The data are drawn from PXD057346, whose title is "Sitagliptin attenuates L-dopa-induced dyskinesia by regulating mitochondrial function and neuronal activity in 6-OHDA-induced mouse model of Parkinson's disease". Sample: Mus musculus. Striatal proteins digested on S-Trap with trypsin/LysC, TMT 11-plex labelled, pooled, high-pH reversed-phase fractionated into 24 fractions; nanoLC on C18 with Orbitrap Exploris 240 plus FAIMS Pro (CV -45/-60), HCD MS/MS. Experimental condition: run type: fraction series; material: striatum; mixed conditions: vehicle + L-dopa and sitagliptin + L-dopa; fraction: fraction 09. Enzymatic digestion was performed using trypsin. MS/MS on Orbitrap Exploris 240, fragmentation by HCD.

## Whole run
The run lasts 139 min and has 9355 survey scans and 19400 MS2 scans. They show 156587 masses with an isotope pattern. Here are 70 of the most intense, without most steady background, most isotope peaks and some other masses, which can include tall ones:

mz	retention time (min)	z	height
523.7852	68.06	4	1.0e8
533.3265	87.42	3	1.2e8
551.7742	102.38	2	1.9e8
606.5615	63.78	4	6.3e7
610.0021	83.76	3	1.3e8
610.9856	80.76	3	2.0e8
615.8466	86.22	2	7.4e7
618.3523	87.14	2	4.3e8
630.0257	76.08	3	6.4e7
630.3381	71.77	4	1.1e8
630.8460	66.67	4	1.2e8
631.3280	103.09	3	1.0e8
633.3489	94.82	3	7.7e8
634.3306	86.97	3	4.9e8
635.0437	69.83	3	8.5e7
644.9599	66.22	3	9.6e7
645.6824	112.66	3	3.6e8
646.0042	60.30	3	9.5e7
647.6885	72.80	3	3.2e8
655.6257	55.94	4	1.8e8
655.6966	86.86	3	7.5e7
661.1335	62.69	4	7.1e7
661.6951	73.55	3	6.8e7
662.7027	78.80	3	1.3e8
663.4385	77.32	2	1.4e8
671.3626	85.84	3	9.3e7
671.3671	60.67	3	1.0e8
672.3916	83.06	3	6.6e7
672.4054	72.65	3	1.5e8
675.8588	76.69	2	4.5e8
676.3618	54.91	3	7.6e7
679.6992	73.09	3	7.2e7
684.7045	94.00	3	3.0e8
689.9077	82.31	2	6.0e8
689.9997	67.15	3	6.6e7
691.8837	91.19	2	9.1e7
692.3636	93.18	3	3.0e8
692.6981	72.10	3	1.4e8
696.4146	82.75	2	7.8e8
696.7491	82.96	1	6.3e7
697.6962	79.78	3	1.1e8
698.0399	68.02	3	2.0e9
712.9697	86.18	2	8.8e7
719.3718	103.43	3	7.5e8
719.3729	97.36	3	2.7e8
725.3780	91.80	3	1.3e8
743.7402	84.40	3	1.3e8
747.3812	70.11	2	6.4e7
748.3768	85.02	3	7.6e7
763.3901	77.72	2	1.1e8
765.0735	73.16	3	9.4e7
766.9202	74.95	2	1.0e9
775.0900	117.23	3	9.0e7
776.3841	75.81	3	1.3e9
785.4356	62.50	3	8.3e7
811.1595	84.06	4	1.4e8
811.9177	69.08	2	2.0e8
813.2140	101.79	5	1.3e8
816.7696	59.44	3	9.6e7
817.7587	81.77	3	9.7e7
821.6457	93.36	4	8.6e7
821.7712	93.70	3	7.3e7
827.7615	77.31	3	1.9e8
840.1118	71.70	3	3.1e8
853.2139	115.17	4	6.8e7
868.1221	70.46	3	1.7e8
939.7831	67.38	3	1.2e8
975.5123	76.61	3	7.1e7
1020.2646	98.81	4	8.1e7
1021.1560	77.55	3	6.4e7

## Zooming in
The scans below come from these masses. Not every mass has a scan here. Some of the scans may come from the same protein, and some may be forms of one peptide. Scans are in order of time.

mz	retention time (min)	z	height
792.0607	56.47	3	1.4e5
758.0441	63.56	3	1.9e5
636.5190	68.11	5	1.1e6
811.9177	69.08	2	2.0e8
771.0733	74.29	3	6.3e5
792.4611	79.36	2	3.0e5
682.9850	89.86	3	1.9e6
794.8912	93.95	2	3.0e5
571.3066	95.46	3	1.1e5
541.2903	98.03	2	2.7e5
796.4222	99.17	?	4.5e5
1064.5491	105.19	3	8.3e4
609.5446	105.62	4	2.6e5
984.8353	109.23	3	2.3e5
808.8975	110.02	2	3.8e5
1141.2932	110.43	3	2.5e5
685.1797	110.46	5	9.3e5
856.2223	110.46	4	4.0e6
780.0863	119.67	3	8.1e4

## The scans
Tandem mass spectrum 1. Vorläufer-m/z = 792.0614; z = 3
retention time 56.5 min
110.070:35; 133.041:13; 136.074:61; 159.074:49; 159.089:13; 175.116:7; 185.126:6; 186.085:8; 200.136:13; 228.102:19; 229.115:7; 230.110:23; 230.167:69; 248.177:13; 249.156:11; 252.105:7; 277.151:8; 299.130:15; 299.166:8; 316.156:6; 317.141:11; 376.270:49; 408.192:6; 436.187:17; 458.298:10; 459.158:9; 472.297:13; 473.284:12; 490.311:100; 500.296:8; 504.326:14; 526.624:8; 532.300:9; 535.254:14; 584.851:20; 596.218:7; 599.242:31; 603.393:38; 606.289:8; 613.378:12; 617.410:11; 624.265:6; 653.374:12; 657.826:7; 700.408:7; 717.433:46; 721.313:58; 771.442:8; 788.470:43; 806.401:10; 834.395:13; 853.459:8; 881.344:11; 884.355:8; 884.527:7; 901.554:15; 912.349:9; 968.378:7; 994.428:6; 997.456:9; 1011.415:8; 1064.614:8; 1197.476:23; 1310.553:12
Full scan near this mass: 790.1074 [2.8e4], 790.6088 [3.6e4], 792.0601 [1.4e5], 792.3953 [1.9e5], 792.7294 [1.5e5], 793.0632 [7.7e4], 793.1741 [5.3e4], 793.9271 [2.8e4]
Likeliest peptide: TGASC[+57.0215]PSGGHVADIYLANINK[+229.1629]
Confidence in the match: high
Lower-ranked matches: -
Protein: SLIT-ROBO Rho GTPase-activating protein 2 (Srgap2, Q91Z67)
Fragment annotation: immonium H (110.07); immonium C(cam) (133.04); immonium Y (136.07); b2 (159.07); int. LA (185.13); int. AN (186.09); int. DI (229.12); b3 (230.11); whole tag (230.17); int. IY-CO (249.16); int. GGH (252.11); int. IY (277.15); b4-H2O (299.13); int. LAN (299.17); b4 (317.14); y1 (376.27); int. PSGGH (436.19); b5-H2O (459.16); y2-NH3 (473.28); y2 (490.31); int. PSGGHV (535.25); b13++ (599.24); y3 (603.39); y4-NH3 (700.41); y4 (717.43); y5-NH3 (771.44); y5 (788.47); a10 (884.36); y6-NH3 (884.53); y6 (901.55); b10 (912.35); b11 (1011.42); y7 (1064.61); b13 (1197.48); b14 (1310.55)

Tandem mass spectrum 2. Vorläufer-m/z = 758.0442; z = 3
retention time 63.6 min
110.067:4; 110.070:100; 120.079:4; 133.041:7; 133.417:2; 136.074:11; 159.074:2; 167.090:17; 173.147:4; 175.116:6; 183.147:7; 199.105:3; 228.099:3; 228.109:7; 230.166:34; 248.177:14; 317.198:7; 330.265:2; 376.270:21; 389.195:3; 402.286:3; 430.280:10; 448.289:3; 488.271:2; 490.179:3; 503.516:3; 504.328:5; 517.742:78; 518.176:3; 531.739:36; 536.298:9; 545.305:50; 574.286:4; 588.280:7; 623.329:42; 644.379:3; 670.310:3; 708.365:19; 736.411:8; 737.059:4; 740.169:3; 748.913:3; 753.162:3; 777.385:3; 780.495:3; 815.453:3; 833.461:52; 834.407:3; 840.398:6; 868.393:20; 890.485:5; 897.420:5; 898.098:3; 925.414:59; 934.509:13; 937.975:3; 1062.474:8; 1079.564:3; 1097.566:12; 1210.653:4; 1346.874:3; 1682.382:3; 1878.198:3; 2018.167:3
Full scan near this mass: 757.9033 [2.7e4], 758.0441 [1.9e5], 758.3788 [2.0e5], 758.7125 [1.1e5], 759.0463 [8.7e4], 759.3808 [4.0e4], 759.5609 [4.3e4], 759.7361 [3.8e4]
Likeliest peptide: [+229.1629]-SLN[+0.9840]YC[+57.0215]GHIYTPISC[+57.0215]K[+229.1629]
Confidence in the match: high
Lower-ranked matches: -
Protein: Ubiquitin carboxyl-terminal hydrolase 7 (Usp7, Q6A4J8)
Fragment annotation: immonium H (110.07); immonium C(cam) (133.04); immonium Y (136.07); int. TP (199.11); whole tag (230.17); b1 (317.20); y1 (376.27); a2 (402.29); b2 (430.28); int. YC[+57.0215]GH (518.18); b7++ (531.74); y2 (536.30); b3 (545.31); b8++ (588.28); y3 (623.33); b4 (708.37); y4 (736.41); y5-H2O (815.45); y5 (833.46); a5 (840.40); b5 (868.39); a6 (897.42); b6 (925.41); y6 (934.51); b7 (1062.47); y7-H2O (1079.56); y7 (1097.57); y8 (1210.65)

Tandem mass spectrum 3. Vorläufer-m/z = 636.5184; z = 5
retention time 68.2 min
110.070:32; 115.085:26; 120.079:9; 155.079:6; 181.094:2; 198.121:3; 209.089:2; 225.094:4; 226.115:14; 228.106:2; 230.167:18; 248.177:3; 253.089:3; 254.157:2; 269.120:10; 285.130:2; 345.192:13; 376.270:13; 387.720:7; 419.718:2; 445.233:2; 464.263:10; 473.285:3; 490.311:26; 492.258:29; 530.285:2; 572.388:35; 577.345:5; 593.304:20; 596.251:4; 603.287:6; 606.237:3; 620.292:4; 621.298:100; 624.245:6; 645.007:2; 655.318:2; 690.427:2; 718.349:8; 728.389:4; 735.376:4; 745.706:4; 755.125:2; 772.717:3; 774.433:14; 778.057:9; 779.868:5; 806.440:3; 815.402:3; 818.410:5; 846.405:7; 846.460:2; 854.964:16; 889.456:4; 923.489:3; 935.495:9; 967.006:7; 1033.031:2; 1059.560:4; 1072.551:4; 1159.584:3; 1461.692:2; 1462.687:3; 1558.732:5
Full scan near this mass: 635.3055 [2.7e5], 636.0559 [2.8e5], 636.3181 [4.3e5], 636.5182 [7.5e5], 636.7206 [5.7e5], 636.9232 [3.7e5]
Likeliest peptide: [+229.1629]-DFEPQPGNMSHPRPWLGLDHFNK[+229.1629] as its M+1 isotope
Confidence in the match: fairly high
Lower-ranked matches: [+229.1629]-DFEPQPGN[+0.9840]MSHPRPWLGLDHFNK[+229.1629] (very low)
Deamidation and a 13C precursor both add about 1 Da.
Protein: Ubiquitin carboxyl-terminal hydrolase 7 (Usp7, Q6A4J8)
Fragment annotation (top candidate): immonium H (110.07); immonium F (120.08); int. PG (155.08); int. PQ-CO (198.12); int. SH (225.09); int. PQ (226.12); whole tag (230.17); int. DH (253.09); int. PR (254.16); int. PGN (269.12); int. HF (285.13); b1 (345.19); y1 (376.27); y4++ (387.72); y5++ (445.23); a2 (464.26); y2-NH3 (473.29); y2 (490.31); b2 (492.26); y7++ (530.29); a3 (593.30); b3-H2O (603.29); b3 (621.30); int. PGNMSH (624.25); y14+++ (645.01); b4 (718.35); y10++ (728.39); y17+++ (745.71); y4 (774.43); y18+++ (778.06); y11++ (806.44); a5 (818.41); b5 (846.41); y12++ (854.96); y5 (889.46); y13++ (923.49); y14++ (967.01); y7 (1059.56)

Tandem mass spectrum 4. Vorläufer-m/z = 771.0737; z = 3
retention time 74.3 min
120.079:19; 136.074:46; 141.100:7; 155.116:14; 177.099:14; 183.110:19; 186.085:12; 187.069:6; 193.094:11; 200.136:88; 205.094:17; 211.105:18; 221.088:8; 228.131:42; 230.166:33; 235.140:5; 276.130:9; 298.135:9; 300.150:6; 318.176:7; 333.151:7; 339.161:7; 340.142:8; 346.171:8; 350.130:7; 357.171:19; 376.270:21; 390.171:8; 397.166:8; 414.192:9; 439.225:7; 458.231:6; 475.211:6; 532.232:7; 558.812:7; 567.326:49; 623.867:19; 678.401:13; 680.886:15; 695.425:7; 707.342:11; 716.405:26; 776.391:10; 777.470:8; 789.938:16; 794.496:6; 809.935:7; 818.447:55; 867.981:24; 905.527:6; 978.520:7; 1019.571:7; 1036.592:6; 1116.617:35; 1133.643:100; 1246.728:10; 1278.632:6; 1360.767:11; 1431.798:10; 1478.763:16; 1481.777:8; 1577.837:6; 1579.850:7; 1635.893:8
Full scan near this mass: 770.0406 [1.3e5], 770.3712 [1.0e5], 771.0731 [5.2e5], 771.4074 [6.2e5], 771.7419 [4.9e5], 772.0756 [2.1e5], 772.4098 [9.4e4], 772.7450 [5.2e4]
Likeliest peptide: NLEGYVGFANLPNQVYRK[+229.1629]
Confidence in the match: high
Lower-ranked matches: -
Protein: Septin-7 (Septin7, O55131)
Fragment annotation: immonium F (120.08); immonium Y (136.07); int. GF-CO (177.10); int. AN (186.09); int. EG (187.07); int. GY-CO (193.09); a2 (200.14); int. GF (205.09); b2-NH3 (211.11); int. GY (221.09); b2 (228.13); whole tag (230.17); int. GFA (276.13); int. LEG (300.15); int. FAN (333.15); b3-H2O (339.16); b3-NH3 (340.14); int. EGY (350.13); b3 (357.17); y1 (376.27); int. GFAN (390.17); b4-NH3 (397.17); b4 (414.19); int. NLPN (439.23); y7-NH3++ (558.81); y7++ (567.33); y8++ (623.87); y3-NH3 (678.40); y9++ (680.89); y3 (695.43); y10++ (716.41); y4-NH3 (777.47); y11++ (789.94); y4 (794.50); y12-NH3++ (809.94); y12++ (818.45); y13++ (867.98); y5-NH3 (905.53); y6-NH3 (1019.57); y6 (1036.59); y7-NH3 (1116.62); y7 (1133.64); y8 (1246.73); y9 (1360.77); y10 (1431.80); y12 (1635.89)

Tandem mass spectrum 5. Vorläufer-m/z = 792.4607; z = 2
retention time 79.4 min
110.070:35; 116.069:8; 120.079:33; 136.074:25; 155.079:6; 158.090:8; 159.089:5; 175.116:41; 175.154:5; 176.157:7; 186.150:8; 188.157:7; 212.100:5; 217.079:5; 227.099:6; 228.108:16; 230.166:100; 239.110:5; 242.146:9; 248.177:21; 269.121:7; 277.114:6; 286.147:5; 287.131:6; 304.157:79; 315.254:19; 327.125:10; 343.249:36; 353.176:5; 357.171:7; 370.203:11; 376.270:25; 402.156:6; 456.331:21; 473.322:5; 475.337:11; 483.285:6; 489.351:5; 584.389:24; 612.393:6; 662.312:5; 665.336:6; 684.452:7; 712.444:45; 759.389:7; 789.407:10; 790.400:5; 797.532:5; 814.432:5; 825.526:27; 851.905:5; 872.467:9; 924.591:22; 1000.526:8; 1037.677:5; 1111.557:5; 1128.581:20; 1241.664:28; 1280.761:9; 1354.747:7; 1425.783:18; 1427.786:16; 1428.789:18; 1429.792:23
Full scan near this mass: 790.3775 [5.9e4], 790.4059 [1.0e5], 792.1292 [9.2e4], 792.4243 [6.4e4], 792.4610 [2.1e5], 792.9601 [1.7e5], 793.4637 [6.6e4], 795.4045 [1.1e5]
Likeliest peptide: [+229.1629]-ILQQIVLQDER
Confidence in the match: high
Lower-ranked matches: -
Protein: Disheveled-associated activator of morphogenesis 2 (Daam2, Q80U19)
Fragment annotation: y1-NH3 (158.09); y1 (175.12); whole tag (230.17); int. LQ (242.15); y2-H2O (286.15); y2-NH3 (287.13); y2 (304.16); a1 (315.25); b1 (343.25); int. LQD (357.17); int. LQQ (370.20); y3-NH3 (402.16); b2 (456.33); int. LQQI (483.29); b3 (584.39); a4 (684.45); b4 (712.44); y6 (759.39); a5 (797.53); b5 (825.53); y7 (872.47); b6 (924.59); y8 (1000.53); b7 (1037.68); y9-NH3 (1111.56); y9 (1128.58); y10 (1241.66); b9 (1280.76)

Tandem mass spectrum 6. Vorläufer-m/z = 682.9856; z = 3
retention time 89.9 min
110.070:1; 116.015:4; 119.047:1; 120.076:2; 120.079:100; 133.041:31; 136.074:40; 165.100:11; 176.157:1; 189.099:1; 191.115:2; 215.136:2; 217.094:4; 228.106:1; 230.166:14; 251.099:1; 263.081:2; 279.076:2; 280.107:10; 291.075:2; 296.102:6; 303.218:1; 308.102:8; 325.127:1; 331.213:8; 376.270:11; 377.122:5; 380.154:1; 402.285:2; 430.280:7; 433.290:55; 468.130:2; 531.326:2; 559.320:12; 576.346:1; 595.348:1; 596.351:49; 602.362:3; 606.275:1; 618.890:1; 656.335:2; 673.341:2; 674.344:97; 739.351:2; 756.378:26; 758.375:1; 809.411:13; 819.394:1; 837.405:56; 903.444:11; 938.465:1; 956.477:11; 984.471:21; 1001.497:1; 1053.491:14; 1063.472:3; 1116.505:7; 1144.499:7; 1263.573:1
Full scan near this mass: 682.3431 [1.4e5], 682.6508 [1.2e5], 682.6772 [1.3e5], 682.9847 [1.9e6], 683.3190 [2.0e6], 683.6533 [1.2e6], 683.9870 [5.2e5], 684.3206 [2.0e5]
Likeliest peptide: [+229.1629]-TVEDYFC[+57.0215]FC[+57.0215]YGK[+229.1629]
Confidence in the match: high
Lower-ranked matches: -
Protein: General transcription factor II-I (Gtf2i, Q9ESZ8)
Fragment annotation: immonium F (120.08); immonium C(cam) (133.04); immonium Y (136.07); whole tag (230.17); int. FC[+57.0215]-CO (280.11); a1 (303.22); int. FC[+57.0215] (308.10); b1 (331.21); y1 (376.27); a2 (402.29); b2 (430.28); y2 (433.29); int. C[+57.0215]FC[+57.0215] (468.13); a3 (531.33); b3 (559.32); y3 (596.35); b4-H2O (656.34); b4 (674.34); y4-NH3 (739.35); y4 (756.38); a5 (809.41); b5-H2O (819.39); b5 (837.41); y5 (903.44); a6 (956.48); b6 (984.47); y6 (1063.47); a7 (1116.51); b7 (1144.50)

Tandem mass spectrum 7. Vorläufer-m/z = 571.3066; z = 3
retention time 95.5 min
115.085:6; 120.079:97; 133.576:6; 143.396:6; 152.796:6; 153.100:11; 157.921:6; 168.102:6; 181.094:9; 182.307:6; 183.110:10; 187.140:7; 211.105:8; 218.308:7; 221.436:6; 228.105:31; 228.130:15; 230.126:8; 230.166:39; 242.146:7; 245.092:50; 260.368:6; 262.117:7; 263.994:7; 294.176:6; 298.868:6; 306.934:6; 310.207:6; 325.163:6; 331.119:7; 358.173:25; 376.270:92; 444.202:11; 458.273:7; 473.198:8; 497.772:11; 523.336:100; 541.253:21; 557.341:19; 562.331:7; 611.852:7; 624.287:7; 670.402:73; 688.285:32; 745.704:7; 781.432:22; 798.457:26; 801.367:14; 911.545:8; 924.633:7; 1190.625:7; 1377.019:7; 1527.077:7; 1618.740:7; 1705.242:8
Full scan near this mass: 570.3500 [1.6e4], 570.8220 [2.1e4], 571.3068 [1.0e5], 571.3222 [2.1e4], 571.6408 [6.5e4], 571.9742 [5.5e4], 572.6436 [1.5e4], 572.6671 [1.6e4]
Likeliest peptide: LNTDPM[+15.9949]LLQFFK[+229.1629]
Confidence in the match: high
Lower-ranked matches: -
Protein: Ubiquitin carboxyl-terminal hydrolase 7 (Usp7, Q6A4J8)
Fragment annotation: immonium F (120.08); b2-NH3 (211.11); b2 (228.13); whole tag (230.17); int. LQ (242.15); int. PM[+15.9949] (245.09); int. NTD (331.12); int. PM[+15.9949]L (358.17); y1 (376.27); b4 (444.20); int. DPM[+15.9949]L (473.20); y2 (523.34); b5 (541.25); b6-CH4SO (624.29); y3 (670.40); b6 (688.29); y4-NH3 (781.43); y4 (798.46); b7 (801.37); y5 (911.55)

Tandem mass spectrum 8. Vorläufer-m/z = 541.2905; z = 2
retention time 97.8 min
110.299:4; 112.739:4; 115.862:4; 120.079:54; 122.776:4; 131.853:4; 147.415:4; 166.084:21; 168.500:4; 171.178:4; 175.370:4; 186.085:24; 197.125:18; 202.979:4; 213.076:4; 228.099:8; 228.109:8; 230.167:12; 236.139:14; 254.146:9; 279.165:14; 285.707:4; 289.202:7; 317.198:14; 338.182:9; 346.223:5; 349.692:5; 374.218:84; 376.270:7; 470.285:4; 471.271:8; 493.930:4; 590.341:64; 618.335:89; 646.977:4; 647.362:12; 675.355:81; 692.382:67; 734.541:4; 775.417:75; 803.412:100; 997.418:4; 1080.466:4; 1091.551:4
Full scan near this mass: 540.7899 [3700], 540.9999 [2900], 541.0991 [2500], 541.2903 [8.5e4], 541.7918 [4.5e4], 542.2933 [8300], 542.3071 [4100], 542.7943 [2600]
Likeliest peptide: unknown

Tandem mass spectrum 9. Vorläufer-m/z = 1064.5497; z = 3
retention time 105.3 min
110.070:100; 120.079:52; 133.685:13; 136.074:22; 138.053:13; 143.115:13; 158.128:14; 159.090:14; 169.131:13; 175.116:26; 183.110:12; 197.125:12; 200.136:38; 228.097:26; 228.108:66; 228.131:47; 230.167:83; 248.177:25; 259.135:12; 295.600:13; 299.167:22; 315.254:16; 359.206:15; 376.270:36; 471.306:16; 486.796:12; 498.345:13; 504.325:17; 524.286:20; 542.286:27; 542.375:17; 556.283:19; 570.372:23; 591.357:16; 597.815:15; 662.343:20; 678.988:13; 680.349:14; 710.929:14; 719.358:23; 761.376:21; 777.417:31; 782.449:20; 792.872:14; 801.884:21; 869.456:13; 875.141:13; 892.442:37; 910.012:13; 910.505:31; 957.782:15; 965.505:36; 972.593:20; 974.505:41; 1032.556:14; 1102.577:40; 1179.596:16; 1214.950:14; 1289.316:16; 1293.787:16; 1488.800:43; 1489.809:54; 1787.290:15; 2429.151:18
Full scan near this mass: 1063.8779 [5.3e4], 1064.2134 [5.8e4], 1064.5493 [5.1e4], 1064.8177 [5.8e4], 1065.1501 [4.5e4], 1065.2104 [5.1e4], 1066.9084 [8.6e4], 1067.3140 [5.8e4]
Likeliest peptide: [+229.1629]-IQVM[+15.9949]EQHFQDTVPVIVDYC[+57.0215]LLLQR as its M+2 isotope
Confidence in the match: fairly high
Lower-ranked matches: -
Protein: Vacuolar protein sorting-associated protein 8 homolog (Vps8, Q0P5W1)
Fragment annotation: immonium H (110.07); immonium F (120.08); immonium Y (136.07); y1 (175.12); whole tag (230.17); a1 (315.25); b2 (471.31); a3 (542.38); b7++ (556.28); b3 (570.37); b5-CH4SO (782.45); b11-H2O++ (792.87); b11++ (801.88); b6-CH4SO (910.51); y7 (965.51); b6 (974.51); y9 (1179.60); y12 (1488.80); y12 isotope (1489.81)

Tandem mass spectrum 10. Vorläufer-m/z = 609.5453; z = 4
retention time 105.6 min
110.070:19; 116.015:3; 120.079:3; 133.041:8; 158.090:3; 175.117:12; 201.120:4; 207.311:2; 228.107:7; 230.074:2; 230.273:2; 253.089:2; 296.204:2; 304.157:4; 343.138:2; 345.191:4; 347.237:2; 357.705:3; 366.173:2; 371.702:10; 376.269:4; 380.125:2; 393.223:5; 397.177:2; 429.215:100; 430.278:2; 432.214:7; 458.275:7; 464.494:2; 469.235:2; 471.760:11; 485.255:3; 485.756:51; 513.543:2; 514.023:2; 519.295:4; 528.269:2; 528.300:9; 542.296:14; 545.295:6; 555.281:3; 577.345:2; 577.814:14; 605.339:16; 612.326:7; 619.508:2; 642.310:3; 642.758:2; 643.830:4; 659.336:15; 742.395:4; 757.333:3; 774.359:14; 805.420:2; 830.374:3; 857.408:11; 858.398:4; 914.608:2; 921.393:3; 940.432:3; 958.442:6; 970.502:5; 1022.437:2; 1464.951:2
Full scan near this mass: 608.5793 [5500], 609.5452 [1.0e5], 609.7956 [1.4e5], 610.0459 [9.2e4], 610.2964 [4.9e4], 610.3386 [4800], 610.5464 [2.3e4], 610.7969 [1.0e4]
Likeliest peptide: [+229.1629]-DIFHDLIAC[+57.0215]VTM[+15.9949]DNLQER
Confidence in the match: high
Lower-ranked matches: -
Protein: SLIT-ROBO Rho GTPase-activating protein 2 (Srgap2, Q91Z67)
Fragment annotation: immonium H (110.07); immonium F (120.08); immonium C(cam) (133.04); y1-NH3 (158.09); y1 (175.12); int. VT (201.12); int. DN (230.07); int. HD (253.09); y2 (304.16); b1 (345.19); int. HDL (366.17); b4++ (371.70); b5++ (429.22); a2 (430.28); y3 (432.21); b2 (458.28); b6++ (485.76); y4-NH3 (528.27); b7++ (542.30); y4 (545.30); a3 (577.35); b8++ (577.81); b3 (605.34); y5-NH3 (642.31); y5 (659.34); b4 (742.40); y6-NH3 (757.33); y6 (774.36); y7 (921.39); y8-CH4SO (958.44); b6 (970.50); y8 (1022.44)

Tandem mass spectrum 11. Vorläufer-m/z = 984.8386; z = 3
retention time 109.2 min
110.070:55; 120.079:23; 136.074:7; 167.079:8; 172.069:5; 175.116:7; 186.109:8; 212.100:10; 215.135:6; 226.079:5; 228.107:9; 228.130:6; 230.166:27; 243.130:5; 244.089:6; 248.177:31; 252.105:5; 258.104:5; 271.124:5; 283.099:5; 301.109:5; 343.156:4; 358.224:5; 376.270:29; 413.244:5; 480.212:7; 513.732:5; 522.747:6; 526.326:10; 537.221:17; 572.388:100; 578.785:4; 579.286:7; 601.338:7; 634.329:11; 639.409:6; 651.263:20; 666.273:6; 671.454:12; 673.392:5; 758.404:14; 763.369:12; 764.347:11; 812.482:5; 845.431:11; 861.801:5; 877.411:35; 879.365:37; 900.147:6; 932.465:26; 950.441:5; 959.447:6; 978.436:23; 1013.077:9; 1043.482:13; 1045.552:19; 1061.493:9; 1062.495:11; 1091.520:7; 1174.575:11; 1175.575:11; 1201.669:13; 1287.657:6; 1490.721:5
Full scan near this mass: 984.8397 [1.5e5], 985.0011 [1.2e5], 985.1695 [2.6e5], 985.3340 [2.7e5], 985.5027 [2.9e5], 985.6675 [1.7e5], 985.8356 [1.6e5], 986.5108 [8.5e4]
Likeliest peptide: [+229.1629]-QFEENPSIISDLTGTSM[+15.9949]WVPVK[+229.1629]
Confidence in the match: fairly high
Lower-ranked matches: -
Protein: GPI inositol-deacylase (Pgap1, Q3UUQ7)
Fragment annotation: immonium F (120.08); whole tag (230.17); b1 (358.22); y1 (376.27); y3 (572.39); b3 (634.33); y4 (671.45); b4 (763.37); b5 (877.41); b7-H2O (1043.48); b7 (1061.49); b7 isotope (1062.50); b8 (1174.58); b8 isotope (1175.58); b9 (1287.66)

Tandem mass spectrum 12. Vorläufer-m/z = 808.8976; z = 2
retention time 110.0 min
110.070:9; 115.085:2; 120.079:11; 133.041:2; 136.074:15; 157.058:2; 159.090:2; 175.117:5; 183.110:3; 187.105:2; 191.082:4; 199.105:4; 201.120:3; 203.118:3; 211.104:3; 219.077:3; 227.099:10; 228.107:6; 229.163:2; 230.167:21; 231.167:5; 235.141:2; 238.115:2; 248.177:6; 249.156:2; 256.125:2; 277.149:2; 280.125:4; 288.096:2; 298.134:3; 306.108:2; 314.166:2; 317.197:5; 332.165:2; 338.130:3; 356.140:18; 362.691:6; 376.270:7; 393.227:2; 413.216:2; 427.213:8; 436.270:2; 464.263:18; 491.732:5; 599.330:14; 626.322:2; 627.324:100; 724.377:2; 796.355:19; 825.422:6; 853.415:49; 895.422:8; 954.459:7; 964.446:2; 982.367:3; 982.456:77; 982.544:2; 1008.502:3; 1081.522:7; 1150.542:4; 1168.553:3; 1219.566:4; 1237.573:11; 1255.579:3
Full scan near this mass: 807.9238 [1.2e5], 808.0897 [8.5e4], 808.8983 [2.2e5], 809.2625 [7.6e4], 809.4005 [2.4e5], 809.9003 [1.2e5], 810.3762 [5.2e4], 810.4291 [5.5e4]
Likeliest peptide: unassigned

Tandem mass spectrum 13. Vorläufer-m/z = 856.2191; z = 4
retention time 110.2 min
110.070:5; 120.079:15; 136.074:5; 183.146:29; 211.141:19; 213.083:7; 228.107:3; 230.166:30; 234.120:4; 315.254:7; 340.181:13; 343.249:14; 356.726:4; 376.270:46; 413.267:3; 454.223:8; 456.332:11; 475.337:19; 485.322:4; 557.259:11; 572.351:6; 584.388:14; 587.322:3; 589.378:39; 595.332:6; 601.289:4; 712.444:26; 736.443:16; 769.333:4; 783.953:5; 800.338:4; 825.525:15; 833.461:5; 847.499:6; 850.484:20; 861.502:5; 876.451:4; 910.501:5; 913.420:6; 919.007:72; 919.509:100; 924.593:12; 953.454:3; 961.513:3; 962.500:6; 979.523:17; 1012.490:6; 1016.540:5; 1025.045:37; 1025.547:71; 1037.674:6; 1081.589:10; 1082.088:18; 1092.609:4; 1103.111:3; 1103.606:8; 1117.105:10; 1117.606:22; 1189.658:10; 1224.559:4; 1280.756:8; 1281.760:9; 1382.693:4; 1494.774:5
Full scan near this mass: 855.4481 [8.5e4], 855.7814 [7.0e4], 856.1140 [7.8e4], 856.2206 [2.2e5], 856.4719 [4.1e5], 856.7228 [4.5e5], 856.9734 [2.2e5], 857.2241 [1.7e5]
Against scan 5, this peptide measures about 1837.94 Da heavier. Recurring here: that scan's b1, b2, b3, b4, b5, b6, b7 and b9.
Likeliest peptide: [+229.1629]-ILQQIVLQDERGVDPDLAPLENFNVK[+229.1629]
Confidence in the match: high
Lower-ranked matches: -
Protein: Disheveled-associated activator of morphogenesis 2 (Daam2, Q80U19)
Fragment annotation: immonium F (120.08); int. PL-CO (183.15); int. PL (211.14); int. DP (213.08); whole tag (230.17); a1 (315.25); int. PLE (340.18); b1 (343.25); y1 (376.27); int. PLEN (454.22); b2 (456.33); y2 (475.34); y3-NH3 (572.35); b3 (584.39); y3 (589.38); y8++ (595.33); int. PLENF (601.29); b4 (712.44); y4 (736.44); b5 (825.53); y5-NH3 (833.46); y5 (850.48); b13++ (861.50); b14-NH3++ (910.50); b14++ (919.01); b14++ isotope (919.51); b6 (924.59); y6-H2O (961.51); y6-NH3 (962.50); y6 (979.52); b16-NH3++ (1016.54); b16++ (1025.05); b16++ isotope (1025.55); b7 (1037.67); b17++ (1081.59); b17++ isotope (1082.09); y7 (1092.61); b18++ (1117.11); b18++ isotope (1117.61); y8 (1189.66); b9 (1280.76); b9 isotope (1281.76)

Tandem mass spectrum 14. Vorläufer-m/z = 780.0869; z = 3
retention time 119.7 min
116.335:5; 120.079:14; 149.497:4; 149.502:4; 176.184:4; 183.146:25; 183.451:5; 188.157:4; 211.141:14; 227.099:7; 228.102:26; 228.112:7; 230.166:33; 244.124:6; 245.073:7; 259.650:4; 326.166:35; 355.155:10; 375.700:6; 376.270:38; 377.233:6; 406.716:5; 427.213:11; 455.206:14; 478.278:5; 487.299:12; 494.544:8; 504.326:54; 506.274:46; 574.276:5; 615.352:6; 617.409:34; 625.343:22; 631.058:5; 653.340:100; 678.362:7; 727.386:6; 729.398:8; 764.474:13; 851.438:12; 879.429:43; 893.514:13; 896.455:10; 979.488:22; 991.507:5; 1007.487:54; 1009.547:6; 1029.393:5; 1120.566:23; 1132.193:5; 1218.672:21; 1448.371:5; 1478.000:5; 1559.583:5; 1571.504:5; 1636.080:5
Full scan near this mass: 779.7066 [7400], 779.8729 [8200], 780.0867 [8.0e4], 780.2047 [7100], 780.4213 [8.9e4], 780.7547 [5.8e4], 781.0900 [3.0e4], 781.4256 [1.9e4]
Likeliest peptide: [+229.1629]-FEFPEQLPLDEFLQK[+229.1629]
Confidence in the match: high
Lower-ranked matches: -
Protein: Ubiquitin carboxyl-terminal hydrolase 7 (Usp7, Q6A4J8)
Fragment annotation: immonium F (120.08); int. LP-CO (183.15); int. LP (211.14); int. PE (227.10); whole tag (230.17); int. DE (245.07); int. PLD (326.17); int. PEQ (355.16); y1 (376.27); b1 (377.23); int. PLDE (455.21); a2 (478.28); y2-NH3 (487.30); y2 (504.33); b2 (506.27); y3 (617.41); a3 (625.34); b3 (653.34); y4 (764.47); a5 (851.44); b5 (879.43); y5 (893.51); a6 (979.49); y6-NH3 (991.51); b6 (1007.49); b7 (1120.57); y8 (1218.67)

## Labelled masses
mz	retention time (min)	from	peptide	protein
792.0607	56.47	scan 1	TGASC[+57.0215]PSGGHVADIYLANINK[+229.1629]	Srgap2
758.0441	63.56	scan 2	[+229.1629]-SLN[+0.9840]YC[+57.0215]GHIYTPISC[+57.0215]K[+229.1629]	Usp7
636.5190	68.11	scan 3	[+229.1629]-DFEPQPGNMSHPRPWLGLDHFNK[+229.1629] as its M+1 isotope	Usp7
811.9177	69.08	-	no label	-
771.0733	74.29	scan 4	NLEGYVGFANLPNQVYRK[+229.1629]	Septin7
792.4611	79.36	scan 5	[+229.1629]-ILQQIVLQDER	Daam2
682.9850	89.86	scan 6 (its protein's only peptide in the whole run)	[+229.1629]-TVEDYFC[+57.0215]FC[+57.0215]YGK[+229.1629]	Gtf2i (rests on one peptide)
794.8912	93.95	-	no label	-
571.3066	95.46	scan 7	LNTDPM[+15.9949]LLQFFK[+229.1629]	Usp7
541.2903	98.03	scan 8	no label	-
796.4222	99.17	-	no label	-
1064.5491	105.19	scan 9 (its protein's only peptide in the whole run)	[+229.1629]-IQVM[+15.9949]EQHFQDTVPVIVDYC[+57.0215]LLLQR as its M+2 isotope	Vps8 (rests on one peptide)
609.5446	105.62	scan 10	[+229.1629]-DIFHDLIAC[+57.0215]VTM[+15.9949]DNLQER	Srgap2
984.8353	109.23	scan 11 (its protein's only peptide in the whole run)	[+229.1629]-QFEENPSIISDLTGTSM[+15.9949]WVPVK[+229.1629]	Pgap1 (rests on one peptide)
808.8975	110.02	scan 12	no label	-
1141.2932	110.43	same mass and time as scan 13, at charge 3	[+229.1629]-ILQQIVLQDERGVDPDLAPLENFNVK[+229.1629]	Daam2
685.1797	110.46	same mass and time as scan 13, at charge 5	[+229.1629]-ILQQIVLQDERGVDPDLAPLENFNVK[+229.1629]	Daam2
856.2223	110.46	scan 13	[+229.1629]-ILQQIVLQDERGVDPDLAPLENFNVK[+229.1629]	Daam2
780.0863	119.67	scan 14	[+229.1629]-FEFPEQLPLDEFLQK[+229.1629]	Usp7

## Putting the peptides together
- Scans 1 and 10: 2 peptides of SLIT-ROBO Rho GTPase-activating protein 2 (Srgap2, Q91Z67). These scans cover residues 580-597 and 816-836 of its 1071 residues.
- Scans 2, 3, 7 and 14: 4 peptides of Ubiquitin carboxyl-terminal hydrolase 7 (Usp7, Q6A4J8). These scans cover residues 426-440, 699-713, 831-842 and 1063-1085 of its 1103 residues.
- Scans 5 and 13: 2 peptides of Disheveled-associated activator of morphogenesis 2 (Daam2, Q80U19). These scans cover residues 404-429 of its 1115 residues.